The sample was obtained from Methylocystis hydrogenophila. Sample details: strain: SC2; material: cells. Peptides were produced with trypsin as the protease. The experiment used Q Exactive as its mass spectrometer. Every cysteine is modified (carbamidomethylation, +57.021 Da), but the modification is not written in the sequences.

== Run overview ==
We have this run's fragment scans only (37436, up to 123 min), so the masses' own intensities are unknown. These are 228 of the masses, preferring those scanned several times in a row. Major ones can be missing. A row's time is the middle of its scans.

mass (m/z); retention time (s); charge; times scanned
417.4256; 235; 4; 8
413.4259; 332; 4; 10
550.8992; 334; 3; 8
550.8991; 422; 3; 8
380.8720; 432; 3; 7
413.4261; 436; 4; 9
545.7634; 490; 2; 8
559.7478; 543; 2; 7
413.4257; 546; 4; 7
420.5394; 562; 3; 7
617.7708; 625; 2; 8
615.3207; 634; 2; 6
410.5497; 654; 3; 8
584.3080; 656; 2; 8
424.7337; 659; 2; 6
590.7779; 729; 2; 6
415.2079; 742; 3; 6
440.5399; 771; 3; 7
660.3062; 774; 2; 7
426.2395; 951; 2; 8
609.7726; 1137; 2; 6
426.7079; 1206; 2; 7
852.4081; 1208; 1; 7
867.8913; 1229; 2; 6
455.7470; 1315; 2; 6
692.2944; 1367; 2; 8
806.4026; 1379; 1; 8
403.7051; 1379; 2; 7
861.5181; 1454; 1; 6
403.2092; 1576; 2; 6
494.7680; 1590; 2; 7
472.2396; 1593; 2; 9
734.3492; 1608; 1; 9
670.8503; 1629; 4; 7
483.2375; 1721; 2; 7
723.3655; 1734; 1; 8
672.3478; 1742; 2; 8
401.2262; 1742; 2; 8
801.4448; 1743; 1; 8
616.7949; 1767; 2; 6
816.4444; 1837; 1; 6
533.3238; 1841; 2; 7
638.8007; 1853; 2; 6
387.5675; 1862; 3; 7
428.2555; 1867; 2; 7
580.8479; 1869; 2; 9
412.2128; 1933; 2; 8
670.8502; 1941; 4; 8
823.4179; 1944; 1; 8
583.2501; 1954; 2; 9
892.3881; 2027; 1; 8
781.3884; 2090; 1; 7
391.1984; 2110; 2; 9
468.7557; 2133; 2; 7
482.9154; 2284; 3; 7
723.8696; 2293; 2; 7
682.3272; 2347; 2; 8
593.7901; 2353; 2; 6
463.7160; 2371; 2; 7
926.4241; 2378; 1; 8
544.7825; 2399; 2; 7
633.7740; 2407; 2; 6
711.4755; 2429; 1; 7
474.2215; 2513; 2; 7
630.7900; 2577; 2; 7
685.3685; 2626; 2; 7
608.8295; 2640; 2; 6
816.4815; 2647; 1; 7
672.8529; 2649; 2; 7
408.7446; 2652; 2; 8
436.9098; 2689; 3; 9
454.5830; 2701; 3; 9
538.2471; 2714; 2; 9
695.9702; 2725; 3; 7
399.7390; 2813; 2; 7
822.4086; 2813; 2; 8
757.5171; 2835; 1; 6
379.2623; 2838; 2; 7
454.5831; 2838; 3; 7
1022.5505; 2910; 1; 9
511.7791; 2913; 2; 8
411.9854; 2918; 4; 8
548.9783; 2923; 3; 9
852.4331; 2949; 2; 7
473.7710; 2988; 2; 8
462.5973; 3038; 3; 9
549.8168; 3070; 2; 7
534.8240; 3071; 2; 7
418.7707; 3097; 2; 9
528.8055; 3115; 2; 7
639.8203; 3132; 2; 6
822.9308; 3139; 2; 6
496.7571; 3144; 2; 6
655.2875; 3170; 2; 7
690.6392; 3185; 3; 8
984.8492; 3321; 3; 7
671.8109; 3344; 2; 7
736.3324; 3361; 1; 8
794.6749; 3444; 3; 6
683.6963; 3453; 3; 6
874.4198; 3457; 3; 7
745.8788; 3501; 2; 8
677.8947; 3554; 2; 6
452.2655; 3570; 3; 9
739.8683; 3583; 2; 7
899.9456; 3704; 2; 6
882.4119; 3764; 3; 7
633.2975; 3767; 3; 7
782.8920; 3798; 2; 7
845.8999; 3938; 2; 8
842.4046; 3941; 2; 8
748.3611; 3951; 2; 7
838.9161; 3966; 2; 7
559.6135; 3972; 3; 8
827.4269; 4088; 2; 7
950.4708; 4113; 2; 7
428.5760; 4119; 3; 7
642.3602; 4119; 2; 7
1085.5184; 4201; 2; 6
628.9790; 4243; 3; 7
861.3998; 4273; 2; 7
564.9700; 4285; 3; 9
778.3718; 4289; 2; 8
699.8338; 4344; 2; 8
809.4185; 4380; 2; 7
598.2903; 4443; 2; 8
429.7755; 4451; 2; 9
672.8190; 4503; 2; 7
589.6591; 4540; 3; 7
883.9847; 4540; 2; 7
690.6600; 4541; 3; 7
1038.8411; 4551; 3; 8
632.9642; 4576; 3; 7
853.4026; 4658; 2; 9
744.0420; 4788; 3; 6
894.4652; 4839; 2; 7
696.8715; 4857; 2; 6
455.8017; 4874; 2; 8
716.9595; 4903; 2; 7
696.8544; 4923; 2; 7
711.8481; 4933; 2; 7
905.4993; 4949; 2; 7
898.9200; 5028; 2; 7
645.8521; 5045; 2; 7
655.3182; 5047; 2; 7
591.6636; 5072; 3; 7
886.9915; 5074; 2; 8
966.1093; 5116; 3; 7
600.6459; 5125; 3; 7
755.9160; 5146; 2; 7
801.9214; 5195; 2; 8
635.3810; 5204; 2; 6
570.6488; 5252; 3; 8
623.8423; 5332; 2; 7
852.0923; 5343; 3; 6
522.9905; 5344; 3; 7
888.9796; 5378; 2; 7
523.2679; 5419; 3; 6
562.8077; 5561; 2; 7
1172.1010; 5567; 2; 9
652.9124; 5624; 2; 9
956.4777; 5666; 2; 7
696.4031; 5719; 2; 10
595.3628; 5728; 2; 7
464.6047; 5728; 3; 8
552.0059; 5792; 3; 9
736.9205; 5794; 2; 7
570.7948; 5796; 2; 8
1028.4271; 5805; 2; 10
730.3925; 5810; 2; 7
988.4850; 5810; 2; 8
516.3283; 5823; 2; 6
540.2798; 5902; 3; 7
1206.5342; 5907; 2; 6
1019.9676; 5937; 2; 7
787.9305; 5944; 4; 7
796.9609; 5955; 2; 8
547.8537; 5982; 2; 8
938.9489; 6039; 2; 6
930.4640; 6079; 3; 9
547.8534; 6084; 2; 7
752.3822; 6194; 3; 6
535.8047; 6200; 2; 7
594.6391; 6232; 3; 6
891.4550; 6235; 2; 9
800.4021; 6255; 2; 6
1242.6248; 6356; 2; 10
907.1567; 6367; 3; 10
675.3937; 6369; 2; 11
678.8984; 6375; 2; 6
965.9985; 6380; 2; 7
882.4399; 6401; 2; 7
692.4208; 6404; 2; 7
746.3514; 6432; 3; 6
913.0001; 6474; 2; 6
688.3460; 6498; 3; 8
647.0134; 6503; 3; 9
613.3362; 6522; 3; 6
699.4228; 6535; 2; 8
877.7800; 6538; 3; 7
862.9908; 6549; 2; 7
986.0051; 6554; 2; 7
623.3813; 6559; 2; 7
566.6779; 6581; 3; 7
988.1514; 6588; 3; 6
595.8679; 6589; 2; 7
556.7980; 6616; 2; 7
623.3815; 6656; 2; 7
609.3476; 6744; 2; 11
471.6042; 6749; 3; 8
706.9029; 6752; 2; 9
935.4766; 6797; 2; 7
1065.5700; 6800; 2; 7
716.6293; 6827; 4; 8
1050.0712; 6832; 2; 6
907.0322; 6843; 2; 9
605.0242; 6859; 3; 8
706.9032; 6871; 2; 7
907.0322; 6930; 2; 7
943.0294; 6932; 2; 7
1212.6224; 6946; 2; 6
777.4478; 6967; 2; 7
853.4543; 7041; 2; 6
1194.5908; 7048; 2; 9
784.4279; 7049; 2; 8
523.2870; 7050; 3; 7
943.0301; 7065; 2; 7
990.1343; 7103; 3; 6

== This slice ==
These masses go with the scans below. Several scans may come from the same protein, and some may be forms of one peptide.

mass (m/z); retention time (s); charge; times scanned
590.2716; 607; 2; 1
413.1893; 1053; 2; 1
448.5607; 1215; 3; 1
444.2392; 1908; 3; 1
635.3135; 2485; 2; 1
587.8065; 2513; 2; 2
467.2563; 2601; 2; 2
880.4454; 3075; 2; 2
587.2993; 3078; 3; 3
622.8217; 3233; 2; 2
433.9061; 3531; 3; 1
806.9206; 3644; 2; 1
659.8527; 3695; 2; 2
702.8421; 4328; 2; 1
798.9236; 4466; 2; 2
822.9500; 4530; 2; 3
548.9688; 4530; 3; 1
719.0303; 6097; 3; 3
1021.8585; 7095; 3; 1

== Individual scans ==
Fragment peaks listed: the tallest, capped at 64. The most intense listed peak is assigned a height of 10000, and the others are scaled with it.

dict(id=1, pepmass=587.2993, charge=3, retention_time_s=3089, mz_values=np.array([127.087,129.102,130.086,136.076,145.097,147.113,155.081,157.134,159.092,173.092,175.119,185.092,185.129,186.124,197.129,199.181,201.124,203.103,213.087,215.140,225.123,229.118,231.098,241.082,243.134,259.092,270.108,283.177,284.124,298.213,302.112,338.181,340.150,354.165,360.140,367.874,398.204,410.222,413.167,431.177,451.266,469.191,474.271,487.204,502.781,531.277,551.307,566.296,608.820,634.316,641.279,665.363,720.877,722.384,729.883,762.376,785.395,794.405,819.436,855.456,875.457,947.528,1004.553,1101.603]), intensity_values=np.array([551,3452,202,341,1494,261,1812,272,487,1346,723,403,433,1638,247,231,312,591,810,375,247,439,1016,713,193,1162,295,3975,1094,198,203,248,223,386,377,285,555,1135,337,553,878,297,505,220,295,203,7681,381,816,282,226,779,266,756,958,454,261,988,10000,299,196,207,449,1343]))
Annotated peaks: 819.436 = y7; 551.307 = y10²⁺; 283.177 = int(PGK); 155.081 = b2-H2O; 186.124 = int(GK); 145.097 = a2; 173.092 = b2; 1101.603 = y10; 259.092 = int(EE); 410.222 = y7²⁺; 284.124 = b3-H2O; 231.098 = int(TE); 794.405 = y14²⁺; 729.883 = y13²⁺; 451.266 = y3; 608.820 = y11²⁺; 213.087 = int(DP); 665.363 = y5; 722.384 = y6; 175.119 = y1; 241.082 = int(EE-H2O); 203.103 = int(TE-CO); 398.204 = int(DPGK); 431.177 = b4; 474.271 = y8²⁺; 1004.553 = y9; 229.118 = int(LD); 185.092 = int(DP-CO); 566.296 = y4; 360.140 = int(TEE); 215.140 = int(EL-CO); 136.076 = immonium Y; 413.167 = b4-H2O; 201.124 = int(LD-CO); 270.108 = int(DPG); 502.781 = y9²⁺; 720.877 = y13-H2O²⁺; 785.395 = y14-H2O²⁺; 338.181 = y2; 225.123 = int(EL-H2O); 641.279 = b6-H2O; 487.204 = int(EELD); 947.528 = y8; 243.134 = int(EL)
Call: ATEELDPGKPGVDIYR (99%)

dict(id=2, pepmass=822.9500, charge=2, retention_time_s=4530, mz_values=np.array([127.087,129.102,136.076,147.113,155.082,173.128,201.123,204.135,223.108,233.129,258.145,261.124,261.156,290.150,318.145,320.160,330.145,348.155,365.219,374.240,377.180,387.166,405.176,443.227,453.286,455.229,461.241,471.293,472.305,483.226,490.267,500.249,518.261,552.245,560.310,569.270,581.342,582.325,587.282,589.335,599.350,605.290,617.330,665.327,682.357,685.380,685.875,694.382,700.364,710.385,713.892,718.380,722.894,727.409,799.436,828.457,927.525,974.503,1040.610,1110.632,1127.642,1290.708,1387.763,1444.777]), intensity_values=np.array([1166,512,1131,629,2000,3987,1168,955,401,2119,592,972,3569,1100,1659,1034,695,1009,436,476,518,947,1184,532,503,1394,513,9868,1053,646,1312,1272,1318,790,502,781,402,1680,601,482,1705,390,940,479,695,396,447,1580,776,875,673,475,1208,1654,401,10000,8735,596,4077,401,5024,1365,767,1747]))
Annotated peaks: 828.457 = y8; 471.293 = y5; 927.525 = y9; 1127.642 = y11; 1040.610 = y10; 173.128 = a2; 261.156 = y3; 233.129 = int(PY-CO); 155.082 = int(GP); 1444.777 = y14; 599.350 = y6; 582.325 = y6-NH3; 318.145 = int(GPY); 727.409 = y7; 694.382 = y13²⁺; 1290.708 = y12; 518.261 = b5; 490.267 = a5; 500.249 = b5-H2O; 722.894 = y14²⁺; 405.176 = int(GPYS); 201.123 = b2; 127.087 = int(GP-CO); 136.076 = immonium Y; 348.155 = int(PYS); 261.124 = int(PY); 204.135 = y2; 710.385 = y7-NH3; 700.364 = b7-H2O; 1387.763 = y13; 330.145 = int(PYS-H2O); 713.892 = y14-H2O²⁺; 147.113 = y1; 587.282 = b6-H2O; 258.145 = b3; 461.241 = int(PYSL); 129.102 = y1-H2O; 560.310 = int(PYSLV); 374.240 = y4; 718.380 = b7; 685.875 = y13-NH3²⁺; 799.436 = b8-H2O; 685.380 = y13-H2O²⁺; 605.290 = b6
Call: SIGPYSLVTQQPLGGK (99%)

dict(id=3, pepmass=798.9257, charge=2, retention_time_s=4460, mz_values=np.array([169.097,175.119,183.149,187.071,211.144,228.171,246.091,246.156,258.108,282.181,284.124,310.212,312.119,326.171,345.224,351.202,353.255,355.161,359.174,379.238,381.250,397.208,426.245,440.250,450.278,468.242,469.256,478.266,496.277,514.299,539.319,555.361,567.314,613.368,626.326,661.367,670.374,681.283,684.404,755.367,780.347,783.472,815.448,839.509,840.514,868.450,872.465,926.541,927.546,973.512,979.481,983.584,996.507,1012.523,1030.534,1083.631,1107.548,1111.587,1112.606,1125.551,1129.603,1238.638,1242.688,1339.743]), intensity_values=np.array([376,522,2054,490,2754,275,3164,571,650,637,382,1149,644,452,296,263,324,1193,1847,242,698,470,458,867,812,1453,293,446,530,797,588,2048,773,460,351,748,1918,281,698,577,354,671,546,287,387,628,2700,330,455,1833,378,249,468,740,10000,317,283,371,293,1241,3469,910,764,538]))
Annotated peaks: 1030.534 = y10; 1129.603 = y11; 211.144 = int(PL); 872.465 = y8; 183.149 = int(PL-CO); 555.361 = y5; 670.374 = y13²⁺; 973.512 = y9; 468.242 = b5; 355.161 = b4; 310.212 = int(PLV); 440.250 = a5; 567.314 = b6; 1242.688 = y12; 661.367 = y13-H2O²⁺; 1012.523 = y10-H2O; 381.250 = int(APLV); 684.404 = y6; 258.108 = b3; 282.181 = int(APL); 539.319 = a6; 246.156 = y2; 815.448 = y7; 1339.743 = y13; 175.119 = y1; 187.071 = b2; 397.208 = int(DAPL); 284.124 = int(DAP); 169.097 = int(AP); 1111.587 = y11-H2O; 345.224 = y3
Call: ADAPLVGTGMEPIVAR (99%)

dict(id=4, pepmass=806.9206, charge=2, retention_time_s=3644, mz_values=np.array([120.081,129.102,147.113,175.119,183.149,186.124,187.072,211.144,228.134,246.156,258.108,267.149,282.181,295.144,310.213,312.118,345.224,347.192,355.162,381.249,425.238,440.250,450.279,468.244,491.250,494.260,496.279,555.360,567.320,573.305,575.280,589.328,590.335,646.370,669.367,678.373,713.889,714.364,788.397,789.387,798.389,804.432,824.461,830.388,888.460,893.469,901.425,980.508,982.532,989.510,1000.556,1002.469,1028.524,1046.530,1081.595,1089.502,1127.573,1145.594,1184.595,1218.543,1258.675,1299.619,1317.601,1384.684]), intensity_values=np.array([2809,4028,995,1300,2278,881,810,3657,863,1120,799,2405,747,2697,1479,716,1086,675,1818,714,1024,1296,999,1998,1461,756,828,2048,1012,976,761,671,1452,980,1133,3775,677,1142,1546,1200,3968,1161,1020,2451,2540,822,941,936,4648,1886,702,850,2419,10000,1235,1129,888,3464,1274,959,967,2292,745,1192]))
Compared with scan 3, the neutral mass is about 15.99 Da heavier. Shared peaks include scan 3's b3, b4, b5, b6, y1, y2, y3 and y5. Moved by the same mass: that scan's y8 to 888.460, y9 to 989.510, y10 to 1046.530, y11 to 1145.594, y12 to 1258.675.
Annotated peaks: 1046.530 = y10; 982.532 = y10-CH4SO; 678.373 = y13²⁺; 1145.594 = y11; 888.460 = y8; 1028.524 = y10-H2O; 555.360 = y5; 468.244 = b5; 989.510 = y9; 355.162 = b4; 310.213 = int(PLV); 175.119 = y1; 440.250 = a5; 1081.595 = y11-CH4SO; 669.367 = y13-H2O²⁺; 246.156 = y2; 345.224 = y3; 824.461 = y8-CH4SO; 567.320 = b6; 646.370 = y13-CH4SO²⁺; 573.305 = y11²⁺; 1258.675 = y12; 187.072 = b2; 258.108 = b3; 282.181 = int(APL); 381.249 = int(APLV); 713.889 = y14²⁺
Call: ADAPLVGTGM[+15.9949]EPIVAR (99%)

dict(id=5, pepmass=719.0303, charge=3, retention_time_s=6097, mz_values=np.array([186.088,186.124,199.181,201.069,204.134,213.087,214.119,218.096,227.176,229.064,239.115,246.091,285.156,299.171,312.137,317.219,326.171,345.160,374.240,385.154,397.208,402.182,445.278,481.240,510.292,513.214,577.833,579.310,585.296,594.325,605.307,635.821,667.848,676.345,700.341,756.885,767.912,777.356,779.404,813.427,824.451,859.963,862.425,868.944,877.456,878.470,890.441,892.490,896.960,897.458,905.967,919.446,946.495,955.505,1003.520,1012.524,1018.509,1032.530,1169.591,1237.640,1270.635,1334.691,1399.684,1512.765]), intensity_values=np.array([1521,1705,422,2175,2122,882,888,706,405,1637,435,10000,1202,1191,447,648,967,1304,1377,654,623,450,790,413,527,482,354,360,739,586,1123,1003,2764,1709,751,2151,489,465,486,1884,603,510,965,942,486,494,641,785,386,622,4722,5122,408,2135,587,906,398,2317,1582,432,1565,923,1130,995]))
Annotated peaks: 246.091 = b2; 919.446 = y9; 905.967 = y17²⁺; 1032.530 = y10; 756.885 = y14²⁺; 955.505 = y18²⁺; 204.134 = y2; 813.427 = y15²⁺; 676.345 = y7; 186.124 = y2-H2O; 229.064 = b2-NH3; 1169.591 = y11; 1270.635 = y12; 186.088 = int(GQ); 374.240 = y4; 345.160 = b3; 285.156 = int(VGQ); 299.171 = int(GQI); 1399.684 = y13; 605.307 = y6; 635.821 = y12²⁺; 1512.765 = y14; 862.425 = y8; 868.944 = y16-NH3²⁺; 1012.524 = y19²⁺; 214.119 = int(NV); 445.278 = y5; 700.341 = y13²⁺; 585.296 = y11²⁺; 218.096 = a2; 385.154 = b4-NH3; 317.219 = y3; 897.458 = y17-NH3²⁺; 1003.520 = y19-H2O²⁺; 877.456 = y16²⁺; 513.214 = b5-NH3; 402.182 = b4; 239.115 = int(TH); 199.181 = int(IL-CO); 481.240 = int(LETH); 946.495 = y18-H2O²⁺; 227.176 = int(IL); 896.960 = y17-H2O²⁺
Call: MNVGQILETHLGWACAGLGK (99%)

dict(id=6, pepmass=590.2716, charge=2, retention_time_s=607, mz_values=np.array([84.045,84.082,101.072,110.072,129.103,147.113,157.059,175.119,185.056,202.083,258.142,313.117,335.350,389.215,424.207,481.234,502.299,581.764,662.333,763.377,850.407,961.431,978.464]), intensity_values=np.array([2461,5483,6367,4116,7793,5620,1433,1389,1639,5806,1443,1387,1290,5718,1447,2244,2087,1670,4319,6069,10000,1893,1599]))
Annotated peaks: 850.407 = y7; 129.103 = y1-H2O; 101.072 = immonium Q; 763.377 = y6; 202.083 = b2; 389.215 = y3; 147.113 = y1; 84.082 = immonium K-NH3; 662.333 = y5; 84.045 = immonium Q-NH3; 502.299 = y4; 581.764 = precursor-NH3²⁺; 185.056 = b2-NH3; 978.464 = y8; 258.142 = y2-NH3; 313.117 = b3-NH3
Call: SNQSTCINQK (99%)

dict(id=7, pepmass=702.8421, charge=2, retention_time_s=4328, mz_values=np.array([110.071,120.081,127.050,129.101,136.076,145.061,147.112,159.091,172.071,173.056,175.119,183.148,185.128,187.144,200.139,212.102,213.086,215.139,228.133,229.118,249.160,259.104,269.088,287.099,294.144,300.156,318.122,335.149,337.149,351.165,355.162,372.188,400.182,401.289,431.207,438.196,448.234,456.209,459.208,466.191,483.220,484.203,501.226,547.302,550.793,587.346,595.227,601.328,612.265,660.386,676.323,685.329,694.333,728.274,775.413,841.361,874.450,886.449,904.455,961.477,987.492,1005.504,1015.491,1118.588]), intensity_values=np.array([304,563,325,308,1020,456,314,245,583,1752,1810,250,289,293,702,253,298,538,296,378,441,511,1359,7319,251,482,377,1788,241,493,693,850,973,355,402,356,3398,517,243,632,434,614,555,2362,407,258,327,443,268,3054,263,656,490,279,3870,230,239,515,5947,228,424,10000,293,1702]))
Annotated peaks: 1005.504 = y8; 287.099 = b3; 904.455 = y7; 775.413 = y6; 448.234 = y3; 660.386 = y5; 547.302 = y4; 175.119 = y1; 335.149 = y2; 173.056 = b2; 1118.588 = y9; 269.088 = b3-H2O; 400.182 = b4; 372.188 = a4; 200.139 = int(NL-CO); 484.203 = b5-NH3; 172.071 = int(GN); 501.226 = b5; 215.139 = int(LT); 886.449 = y7-H2O; 259.104 = a3; 694.333 = precursor-NH3²⁺; 145.061 = a2; 483.220 = b5-H2O; 987.492 = y8-H2O; 550.793 = y9-H2O²⁺; 431.207 = y3-NH3; 229.118 = int(DL); 318.122 = y2-NH3; 228.133 = int(NL); 187.144 = int(LT-CO); 728.274 = b7-NH3; 612.265 = b6-H2O; 459.208 = int(LTED); 841.361 = b8-NH3
Call: DGNLTEDLVLCR (99%)

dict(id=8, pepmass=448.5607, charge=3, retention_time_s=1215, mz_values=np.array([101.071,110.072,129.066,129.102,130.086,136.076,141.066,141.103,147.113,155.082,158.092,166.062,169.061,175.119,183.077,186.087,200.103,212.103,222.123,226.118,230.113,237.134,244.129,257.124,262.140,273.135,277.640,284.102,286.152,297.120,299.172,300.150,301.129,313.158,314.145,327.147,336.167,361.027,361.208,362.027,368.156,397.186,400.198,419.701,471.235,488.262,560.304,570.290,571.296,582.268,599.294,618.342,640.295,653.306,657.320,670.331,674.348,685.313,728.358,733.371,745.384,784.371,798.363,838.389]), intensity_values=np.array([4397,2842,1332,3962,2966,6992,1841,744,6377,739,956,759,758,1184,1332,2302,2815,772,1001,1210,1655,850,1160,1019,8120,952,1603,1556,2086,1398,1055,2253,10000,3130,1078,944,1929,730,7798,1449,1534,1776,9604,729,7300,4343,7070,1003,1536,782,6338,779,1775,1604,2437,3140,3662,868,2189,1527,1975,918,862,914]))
Annotated peaks: 301.129 = b2; 400.198 = b3; 262.140 = y2; 361.208 = y3; 471.235 = b4; 560.304 = y5; 136.076 = immonium Y; 147.113 = y1; 599.294 = b5; 101.071 = immonium Q; 129.102 = y1-H2O; 674.348 = y6; 670.331 = b6; 130.086 = y1-NH3; 110.072 = immonium H; 200.103 = int(AQ); 657.320 = y6-NH3; 186.087 = int(AN); 300.150 = b5²⁺; 728.358 = y7-NH3; 745.384 = y7; 653.306 = b6-NH3; 571.296 = a5; 244.129 = y2-H2O; 314.145 = int(QAN); 299.172 = int(VAQ); 257.124 = int(ANA); 158.092 = int(AN-CO); 273.135 = a2; 784.371 = b7; 838.389 = b8-NH3; 237.134 = int(HV); 582.268 = b5-NH3
Call: YHVAQANAQVDK (99%)

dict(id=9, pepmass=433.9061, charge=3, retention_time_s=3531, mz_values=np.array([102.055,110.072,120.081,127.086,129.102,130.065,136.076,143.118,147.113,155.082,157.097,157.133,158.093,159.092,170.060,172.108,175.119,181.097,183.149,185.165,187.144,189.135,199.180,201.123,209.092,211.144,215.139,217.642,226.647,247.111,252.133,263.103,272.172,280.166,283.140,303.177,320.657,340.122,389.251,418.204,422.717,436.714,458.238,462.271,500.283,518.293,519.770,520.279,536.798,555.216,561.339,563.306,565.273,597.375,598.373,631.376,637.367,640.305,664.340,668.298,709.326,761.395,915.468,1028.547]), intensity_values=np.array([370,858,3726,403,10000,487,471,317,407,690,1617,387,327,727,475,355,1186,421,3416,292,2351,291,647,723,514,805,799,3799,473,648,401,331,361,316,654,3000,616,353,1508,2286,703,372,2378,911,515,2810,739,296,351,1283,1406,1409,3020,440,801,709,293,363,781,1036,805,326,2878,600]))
Annotated peaks: 129.102 = a2; 120.081 = immonium F; 183.149 = int(PI-CO); 565.273 = y5; 303.177 = y3; 915.468 = y9-H2O; 458.238 = y9-H2O²⁺; 418.204 = y4; 157.097 = b2; 563.306 = y11-H2O²⁺; 175.119 = y1; 211.144 = int(PI); 664.340 = y6; 422.717 = y8-H2O²⁺; 283.140 = y5²⁺; 1028.547 = y10-H2O; 263.103 = int(FD); 158.093 = y1-NH3; 761.395 = y7
Call: GVPIATPVFDGAR (99%)

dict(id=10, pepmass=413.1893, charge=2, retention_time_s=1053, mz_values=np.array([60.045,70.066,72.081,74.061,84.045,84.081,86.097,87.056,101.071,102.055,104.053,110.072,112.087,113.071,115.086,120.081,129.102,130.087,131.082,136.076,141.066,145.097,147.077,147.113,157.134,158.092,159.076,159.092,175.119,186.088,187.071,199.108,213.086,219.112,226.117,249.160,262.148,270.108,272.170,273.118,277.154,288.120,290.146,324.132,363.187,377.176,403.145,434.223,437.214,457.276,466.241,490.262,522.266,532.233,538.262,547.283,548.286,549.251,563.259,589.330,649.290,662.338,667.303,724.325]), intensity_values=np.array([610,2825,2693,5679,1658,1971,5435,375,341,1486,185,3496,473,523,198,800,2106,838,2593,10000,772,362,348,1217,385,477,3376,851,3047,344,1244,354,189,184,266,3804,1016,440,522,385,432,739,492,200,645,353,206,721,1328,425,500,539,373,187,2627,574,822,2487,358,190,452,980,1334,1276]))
Annotated peaks: 74.061 = a1; 159.076 = b2; 175.119 = y1; 538.262 = y4; 131.082 = a2; 84.045 = immonium E-H2O; 102.055 = immonium E; 667.303 = y5; 437.214 = y3; 724.325 = y6; 120.081 = immonium F; 141.066 = b2-H2O; 288.120 = b3; 290.146 = y2; 158.092 = y1-NH3; 112.087 = immonium R-NH3; 649.290 = y5-H2O; 270.108 = b3-H2O; 273.118 = y2-NH3
Call: TGETFDR (99%)

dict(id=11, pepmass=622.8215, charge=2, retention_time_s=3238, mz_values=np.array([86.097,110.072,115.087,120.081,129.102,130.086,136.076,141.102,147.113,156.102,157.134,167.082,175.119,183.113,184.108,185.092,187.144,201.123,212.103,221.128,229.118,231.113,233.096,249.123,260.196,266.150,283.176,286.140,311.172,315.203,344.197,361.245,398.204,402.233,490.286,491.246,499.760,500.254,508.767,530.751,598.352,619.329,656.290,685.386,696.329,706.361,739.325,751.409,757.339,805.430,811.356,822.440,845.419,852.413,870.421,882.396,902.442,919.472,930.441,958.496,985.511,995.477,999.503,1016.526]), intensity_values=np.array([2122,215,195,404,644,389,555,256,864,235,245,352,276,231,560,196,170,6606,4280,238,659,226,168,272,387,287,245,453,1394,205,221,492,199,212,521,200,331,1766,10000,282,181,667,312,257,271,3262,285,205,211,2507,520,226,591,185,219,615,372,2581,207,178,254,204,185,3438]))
Annotated peaks: 508.767 = y9²⁺; 201.123 = a2; 212.103 = int(PN); 1016.526 = y9; 706.361 = y6; 919.472 = y8; 805.430 = y7; 86.097 = immonium L/I; 500.254 = y9-NH3²⁺; 311.172 = int(PNV); 147.113 = y1; 619.329 = y5; 229.118 = b2; 129.102 = y1-H2O; 184.108 = int(PN-CO); 490.286 = y4; 361.245 = y3; 130.086 = y1-NH3; 260.196 = y2; 902.442 = y8-NH3; 499.760 = y9-H2O²⁺; 656.290 = int(PNVSEE); 398.204 = int(PNVS); 999.503 = y9-NH3
Call: DIPNVSEETLK (99%)

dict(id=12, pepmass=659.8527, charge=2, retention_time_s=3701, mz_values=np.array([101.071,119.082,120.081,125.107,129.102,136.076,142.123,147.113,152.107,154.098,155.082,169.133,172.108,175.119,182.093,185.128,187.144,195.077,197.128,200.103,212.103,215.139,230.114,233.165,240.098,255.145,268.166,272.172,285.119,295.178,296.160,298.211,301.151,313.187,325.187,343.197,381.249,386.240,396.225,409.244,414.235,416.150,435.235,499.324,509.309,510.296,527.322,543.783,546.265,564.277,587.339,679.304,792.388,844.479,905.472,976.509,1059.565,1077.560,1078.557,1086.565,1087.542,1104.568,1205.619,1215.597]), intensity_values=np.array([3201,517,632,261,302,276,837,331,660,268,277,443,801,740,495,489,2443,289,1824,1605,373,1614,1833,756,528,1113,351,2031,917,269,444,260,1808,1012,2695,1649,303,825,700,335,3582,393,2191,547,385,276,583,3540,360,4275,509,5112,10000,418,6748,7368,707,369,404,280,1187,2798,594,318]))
Annotated peaks: 792.388 = y6; 976.509 = y8; 905.472 = y7; 679.304 = y5; 564.277 = y4; 414.235 = b4; 543.783 = y9-H2O²⁺; 101.071 = immonium Q; 1104.568 = y9; 325.187 = b3-H2O; 187.144 = a2; 435.235 = y3; 272.172 = y2; 230.114 = int(TQ); 197.128 = b2-H2O; 301.151 = int(TQA); 343.197 = b3; 215.139 = b2; 200.103 = int(QA); 1087.542 = y9-NH3; 255.145 = y2-NH3; 313.187 = int(QAI); 386.240 = a4; 172.108 = int(QA-CO); 175.119 = y1; 396.225 = b4-H2O; 1205.619 = y10; 527.322 = b5; 499.324 = a5; 185.128 = int(AI); 509.309 = b5-H2O; 212.103 = int(TQ-H2O); 546.265 = y4-H2O; 1086.565 = y9-H2O; 136.076 = immonium Y; 510.296 = b5-NH3; 298.211 = int(AIL)
Call: LTQAILDEYPR (99%)

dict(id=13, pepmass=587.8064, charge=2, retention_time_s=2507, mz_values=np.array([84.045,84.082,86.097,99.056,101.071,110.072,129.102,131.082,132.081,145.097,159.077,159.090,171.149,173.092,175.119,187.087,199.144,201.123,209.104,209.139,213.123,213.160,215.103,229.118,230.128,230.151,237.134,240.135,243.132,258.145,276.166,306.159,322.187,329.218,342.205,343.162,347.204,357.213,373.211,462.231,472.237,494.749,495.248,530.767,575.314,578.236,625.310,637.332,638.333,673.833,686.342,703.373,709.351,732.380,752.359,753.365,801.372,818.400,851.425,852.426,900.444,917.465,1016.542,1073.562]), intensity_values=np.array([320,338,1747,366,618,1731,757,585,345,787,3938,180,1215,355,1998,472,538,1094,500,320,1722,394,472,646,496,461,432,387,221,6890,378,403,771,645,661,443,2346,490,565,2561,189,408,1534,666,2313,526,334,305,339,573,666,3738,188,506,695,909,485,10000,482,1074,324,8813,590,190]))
Annotated peaks: 818.400 = y7; 917.465 = y8; 258.145 = b3; 159.077 = b2; 703.373 = y6; 462.231 = y4; 347.204 = y3; 575.314 = y5; 175.119 = y1; 86.097 = immonium L/I; 171.149 = int(VV-CO); 201.123 = int(ID-CO); 145.097 = int(AT-CO); 686.342 = y6-NH3; 229.118 = int(ID); 329.218 = a4; 101.071 = immonium Q; 1016.542 = y9; 131.082 = a2; 199.144 = int(VV); 357.213 = b4; 801.372 = y7-NH3; 215.103 = int(VD); 230.151 = a3; 343.162 = int(VDQ); 240.135 = b3-H2O; 276.166 = y2; 173.092 = int(AT); 900.444 = y8-NH3; 84.045 = immonium Q-NH3; 1073.562 = y10; 472.237 = b5
Call: TGVVDQIDATR (99%)

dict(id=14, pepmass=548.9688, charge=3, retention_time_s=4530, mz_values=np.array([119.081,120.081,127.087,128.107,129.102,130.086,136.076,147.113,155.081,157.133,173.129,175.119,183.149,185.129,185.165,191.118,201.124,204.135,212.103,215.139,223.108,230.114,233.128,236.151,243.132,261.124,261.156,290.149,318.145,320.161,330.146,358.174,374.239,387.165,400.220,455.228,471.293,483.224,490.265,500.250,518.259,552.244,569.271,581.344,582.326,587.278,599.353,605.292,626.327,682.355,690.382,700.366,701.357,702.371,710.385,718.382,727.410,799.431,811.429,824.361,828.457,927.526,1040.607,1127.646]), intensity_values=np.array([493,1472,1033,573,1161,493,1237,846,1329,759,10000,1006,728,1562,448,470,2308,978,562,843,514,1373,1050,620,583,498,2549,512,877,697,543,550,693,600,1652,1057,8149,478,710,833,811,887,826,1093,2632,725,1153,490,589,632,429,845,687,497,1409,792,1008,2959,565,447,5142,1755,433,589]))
The same neutral mass as scan 2, at another charge and at about the same time. Shared peaks include scan 2's y4, y5, y6, y7, y8, y9, y10 and y11.
Annotated peaks: 173.129 = a2; 471.293 = y5; 828.457 = y8; 799.431 = b8-H2O; 582.326 = y6-NH3; 261.156 = y3; 201.124 = b2; 927.526 = y9; 710.385 = y7-NH3; 230.114 = int(TQ); 155.081 = int(GP); 136.076 = immonium Y; 129.102 = y1-H2O; 599.353 = y6; 455.228 = int(TQQP); 233.128 = int(PY-CO); 127.087 = int(GP-CO); 727.410 = y7; 204.135 = y2; 318.145 = int(GPY); 147.113 = y1; 700.366 = b7-H2O; 500.250 = b5-H2O; 518.259 = b5; 718.382 = b7; 587.278 = b6-H2O; 490.265 = a5; 374.239 = y4; 236.151 = y5²⁺; 1127.646 = y11; 811.429 = y8-NH3; 212.103 = int(TQ-H2O); 358.174 = int(TQQ); 261.124 = int(PY); 130.086 = y1-NH3; 605.292 = b6; 1040.607 = y10; 690.382 = a7
Call: SIGPYSLVTQQPLGGK (99%)

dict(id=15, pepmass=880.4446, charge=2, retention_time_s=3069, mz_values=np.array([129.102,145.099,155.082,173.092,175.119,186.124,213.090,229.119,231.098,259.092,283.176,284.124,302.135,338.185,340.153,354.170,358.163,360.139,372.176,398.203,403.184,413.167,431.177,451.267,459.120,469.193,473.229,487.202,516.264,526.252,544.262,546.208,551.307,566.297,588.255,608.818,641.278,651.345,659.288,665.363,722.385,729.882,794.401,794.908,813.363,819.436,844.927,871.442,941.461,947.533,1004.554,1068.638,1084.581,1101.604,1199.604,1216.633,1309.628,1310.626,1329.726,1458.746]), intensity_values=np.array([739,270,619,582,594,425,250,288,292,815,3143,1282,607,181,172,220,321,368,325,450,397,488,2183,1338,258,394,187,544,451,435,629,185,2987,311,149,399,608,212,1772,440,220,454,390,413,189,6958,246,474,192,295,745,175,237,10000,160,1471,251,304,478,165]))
Same neutral mass as scan 1, in a different charge state and at about the same time. Shared peaks include scan 1's y7, y8, y9, y10, y10²⁺, y11²⁺, y13²⁺ and y14²⁺.
Annotated peaks: 1101.604 = y10; 819.436 = y7; 283.176 = int(PGK); 551.307 = y10²⁺; 431.177 = b4; 659.288 = b6; 1216.633 = y11; 451.267 = y3; 284.124 = b3-H2O; 259.092 = int(EE); 1004.554 = y9; 544.262 = b5; 155.082 = b2-H2O; 641.278 = b6-H2O; 302.135 = b3; 175.119 = y1; 173.092 = b2; 487.202 = int(EELD); 413.167 = b4-H2O; 1329.726 = y12; 871.442 = precursor-H2O²⁺; 729.882 = y13²⁺; 516.264 = a5; 398.203 = int(DPGK); 665.363 = y5; 526.252 = b5-H2O; 186.124 = int(GK); 794.908 = y14²⁺ isotope; 608.818 = y11²⁺; 403.184 = a4; 794.401 = y14²⁺; 360.139 = int(TEE); 372.176 = int(EEL); 358.163 = int(ELD); 566.297 = y4; 1310.626 = b13 isotope; 947.533 = y8; 231.098 = int(TE); 229.119 = int(LD); 145.099 = a2; 1309.628 = b13; 844.927 = y15²⁺; 1084.581 = y10-NH3; 722.385 = y6; 941.461 = b9; 813.363 = b8; 338.185 = y2; 340.153 = int(ELD-H2O); 1458.746 = y13; 1199.604 = y11-NH3
Call: ATEELDPGKPGVDIYR (99%)

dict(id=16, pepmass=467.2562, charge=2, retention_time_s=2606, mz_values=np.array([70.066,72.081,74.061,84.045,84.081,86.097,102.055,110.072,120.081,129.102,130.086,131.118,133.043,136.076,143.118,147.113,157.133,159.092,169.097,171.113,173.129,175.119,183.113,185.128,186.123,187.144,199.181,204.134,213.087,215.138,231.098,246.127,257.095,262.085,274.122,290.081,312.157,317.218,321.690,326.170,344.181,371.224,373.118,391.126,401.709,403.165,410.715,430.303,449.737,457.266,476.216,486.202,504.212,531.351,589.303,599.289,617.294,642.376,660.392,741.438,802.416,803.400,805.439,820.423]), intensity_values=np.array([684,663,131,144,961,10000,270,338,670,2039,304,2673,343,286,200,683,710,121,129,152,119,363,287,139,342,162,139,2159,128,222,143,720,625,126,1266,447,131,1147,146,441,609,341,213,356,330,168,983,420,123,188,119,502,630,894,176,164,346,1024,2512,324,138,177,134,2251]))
Annotated peaks: 86.097 = immonium L/I; 660.392 = y6; 820.423 = y7; 204.134 = y2; 129.102 = y1-H2O; 274.122 = b2; 317.218 = y3; 642.376 = y6-H2O; 410.715 = y7²⁺; 84.081 = immonium K-NH3; 531.351 = y5; 246.127 = a2; 147.113 = y1; 504.212 = b4; 344.181 = int(ETL); 486.202 = b4-H2O; 290.081 = int(CE); 326.170 = int(ETL-H2O); 430.303 = y4; 391.126 = int(CET); 617.294 = b5; 133.043 = immonium C(cam); 186.123 = y2-H2O; 401.709 = y7-H2O²⁺; 130.086 = y1-NH3; 102.055 = immonium E; 215.138 = int(TL); 373.118 = int(CET-H2O); 143.118 = int(IG-CO); 457.266 = int(ETLI); 803.400 = y7-NH3; 589.303 = a5; 403.165 = b3; 599.289 = b5-H2O; 187.144 = int(TL-CO); 171.113 = int(IG); 84.045 = immonium E-H2O; 231.098 = int(ET); 802.416 = y7-H2O; 74.061 = immonium T; 213.087 = int(ET-H2O); 262.085 = int(CE-CO); 476.216 = a4
Call: LCETLIGK (99%)

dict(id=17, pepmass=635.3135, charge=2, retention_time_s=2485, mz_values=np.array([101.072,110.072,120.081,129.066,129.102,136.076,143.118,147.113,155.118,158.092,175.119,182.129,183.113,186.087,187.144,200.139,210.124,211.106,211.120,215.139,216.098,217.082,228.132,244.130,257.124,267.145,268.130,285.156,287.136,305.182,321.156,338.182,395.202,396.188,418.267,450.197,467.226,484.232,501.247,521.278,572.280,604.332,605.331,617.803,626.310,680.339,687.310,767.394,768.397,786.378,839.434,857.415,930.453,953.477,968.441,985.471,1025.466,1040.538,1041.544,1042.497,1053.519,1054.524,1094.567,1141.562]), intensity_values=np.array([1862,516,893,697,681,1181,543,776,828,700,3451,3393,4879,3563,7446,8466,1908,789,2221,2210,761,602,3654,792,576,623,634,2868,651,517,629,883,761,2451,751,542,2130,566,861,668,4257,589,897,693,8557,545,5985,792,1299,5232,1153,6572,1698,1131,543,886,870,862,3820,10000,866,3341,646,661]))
Annotated peaks: 1042.497 = y9; 626.310 = precursor-H2O²⁺; 200.139 = a2; 857.415 = y7; 687.310 = y5; 786.378 = y6; 572.280 = y4; 228.132 = b2; 186.087 = int(GQ); 175.119 = y1; 285.156 = b3; 396.188 = b4-NH3; 467.226 = b5-NH3; 210.124 = b2-H2O; 101.072 = a1; 136.076 = immonium Y; 985.471 = y8; 338.182 = y2; 1025.466 = y9-NH3; 501.247 = y3; 211.106 = b2-NH3; 395.202 = b4-H2O; 158.092 = y1-NH3; 1141.562 = y10; 268.130 = b3-NH3; 321.156 = y2-NH3; 267.145 = b3-H2O; 257.124 = int(GQA); 484.232 = y8-H2O²⁺; 680.339 = b7-H2O; 968.441 = y8-NH3
Call: QVGQAVDAYYR (99%)

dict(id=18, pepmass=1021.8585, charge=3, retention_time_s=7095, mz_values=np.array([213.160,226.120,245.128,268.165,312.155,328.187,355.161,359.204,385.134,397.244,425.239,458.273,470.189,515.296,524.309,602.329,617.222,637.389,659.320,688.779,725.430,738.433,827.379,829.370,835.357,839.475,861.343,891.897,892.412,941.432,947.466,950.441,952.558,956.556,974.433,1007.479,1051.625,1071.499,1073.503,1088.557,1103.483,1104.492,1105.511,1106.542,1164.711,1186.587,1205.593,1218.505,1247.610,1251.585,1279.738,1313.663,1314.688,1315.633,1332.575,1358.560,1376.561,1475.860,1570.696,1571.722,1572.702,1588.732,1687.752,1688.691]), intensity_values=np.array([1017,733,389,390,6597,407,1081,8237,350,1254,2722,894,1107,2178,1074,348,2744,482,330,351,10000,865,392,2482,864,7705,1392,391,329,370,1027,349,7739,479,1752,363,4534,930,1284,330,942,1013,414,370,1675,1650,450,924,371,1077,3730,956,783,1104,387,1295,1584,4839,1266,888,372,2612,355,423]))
Annotated peaks: 725.430 = y7; 359.204 = y3; 952.558 = y9; 839.475 = y8; 312.155 = int(PVD); 1475.860 = y14; 1051.625 = y10; 1279.738 = y12; 617.222 = int(PQEDM[+15.9949]); 425.239 = int(PVDI); 1588.732 = b14; 829.370 = b7; 515.296 = y5; 1164.711 = y11; 1186.587 = b10; 1073.503 = b9; 470.189 = int(PQED); 1315.633 = b11; 355.161 = int(PQE); 524.309 = int(PVDIV); 213.160 = b2; 1313.663 = y24²⁺; 458.273 = y4; 738.433 = y14²⁺; 226.120 = int(PQ); 637.389 = int(PVDIVL); 328.187 = int(VDI); 268.165 = int(PLG); 245.128 = y2-NH3
Call: IVPQEDM[+15.9949]PFLEDGTPVDIVLNPLGVPSR (99%)

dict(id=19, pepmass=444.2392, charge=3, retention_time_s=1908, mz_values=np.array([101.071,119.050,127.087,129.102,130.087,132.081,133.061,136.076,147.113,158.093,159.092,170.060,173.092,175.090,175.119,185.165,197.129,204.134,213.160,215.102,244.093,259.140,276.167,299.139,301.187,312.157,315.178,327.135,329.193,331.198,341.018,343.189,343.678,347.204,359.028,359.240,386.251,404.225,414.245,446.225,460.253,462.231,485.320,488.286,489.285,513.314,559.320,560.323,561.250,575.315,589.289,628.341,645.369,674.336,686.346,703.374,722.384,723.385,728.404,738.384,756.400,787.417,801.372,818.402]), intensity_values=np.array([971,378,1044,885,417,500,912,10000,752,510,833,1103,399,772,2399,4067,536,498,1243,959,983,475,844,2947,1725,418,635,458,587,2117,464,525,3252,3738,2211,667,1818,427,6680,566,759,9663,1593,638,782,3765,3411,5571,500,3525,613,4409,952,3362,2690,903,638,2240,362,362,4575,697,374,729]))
Against scan 13, this peptide measures about 156.10 Da heavier. Recurring here: scan 13's y1, y2, y3, y4, y5, y6 and y7. Shifted by that mass: scan 13's b2 to 315.178 (b3 here), b3 to 414.245 (b4 here), b4 to 513.314 (b5 here), b5 to 628.341 (b6 here).
Annotated peaks: 462.231 = y4; 414.245 = b4; 756.400 = b7; 628.341 = b6; 513.314 = b5; 347.204 = y3; 575.315 = y5; 343.678 = y6-NH3²⁺; 686.346 = y6-NH3; 175.119 = y1; 386.251 = a4; 485.320 = a5; 244.093 = int(DQ); 101.071 = immonium Q; 215.102 = int(VD); 703.374 = y6; 276.167 = y2; 818.402 = y7; 315.178 = b3; 329.193 = y3-H2O; 343.189 = y6-H2O²⁺; 158.093 = b3²⁺; 259.140 = y2-NH3; 173.092 = int(AT); 801.372 = y7-NH3; 728.404 = a7; 738.384 = b7-H2O
Call: RTGVVDQIDATR (99%)

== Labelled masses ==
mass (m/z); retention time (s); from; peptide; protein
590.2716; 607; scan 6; SNQSTCINQK; rpoB
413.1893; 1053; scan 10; TGETFDR; rpoB
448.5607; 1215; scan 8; YHVAQANAQVDK; rpoB
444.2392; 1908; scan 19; RTGVVDQIDATR; rpoB
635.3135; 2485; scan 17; QVGQAVDAYYR; rpoB
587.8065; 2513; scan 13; TGVVDQIDATR; rpoB
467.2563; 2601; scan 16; LCETLIGK; rpoB
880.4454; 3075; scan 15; ATEELDPGKPGVDIYR; rpoB
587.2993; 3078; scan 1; ATEELDPGKPGVDIYR; rpoB
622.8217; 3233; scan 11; DIPNVSEETLK; rpoB
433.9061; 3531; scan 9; GVPIATPVFDGAR; rpoB
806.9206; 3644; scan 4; ADAPLVGTGM[+15.9949]EPIVAR; rpoB
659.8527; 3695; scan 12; LTQAILDEYPR; rpoB
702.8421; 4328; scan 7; DGNLTEDLVLCR; rpoB
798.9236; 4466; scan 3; ADAPLVGTGMEPIVAR; rpoB
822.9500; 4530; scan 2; SIGPYSLVTQQPLGGK; rpoB
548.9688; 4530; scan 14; SIGPYSLVTQQPLGGK; rpoB
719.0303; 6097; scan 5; MNVGQILETHLGWACAGLGK; rpoB
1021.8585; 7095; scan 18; IVPQEDM[+15.9949]PFLEDGTPVDIVLNPLGVPSR; rpoB

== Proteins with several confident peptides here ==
- Scans 1, 2, 3, 4, 5, 6, 7, 8, 9, 10, 11, 12, 13, 14, 15, 16, 17, 18 and 19: 16 peptides of DNA-directed RNA polymerase subunit beta (rpoB, A0ABX6EIZ4, Methylocystis rosea). These scans cover residues 626-649, 707-722, 732-743, 748-763, 770-779, 864-874, 986-993, 1008-1018, 1103-1161, 1200-1212, 1238-1244 and 1268-1283 of its 1378 residues.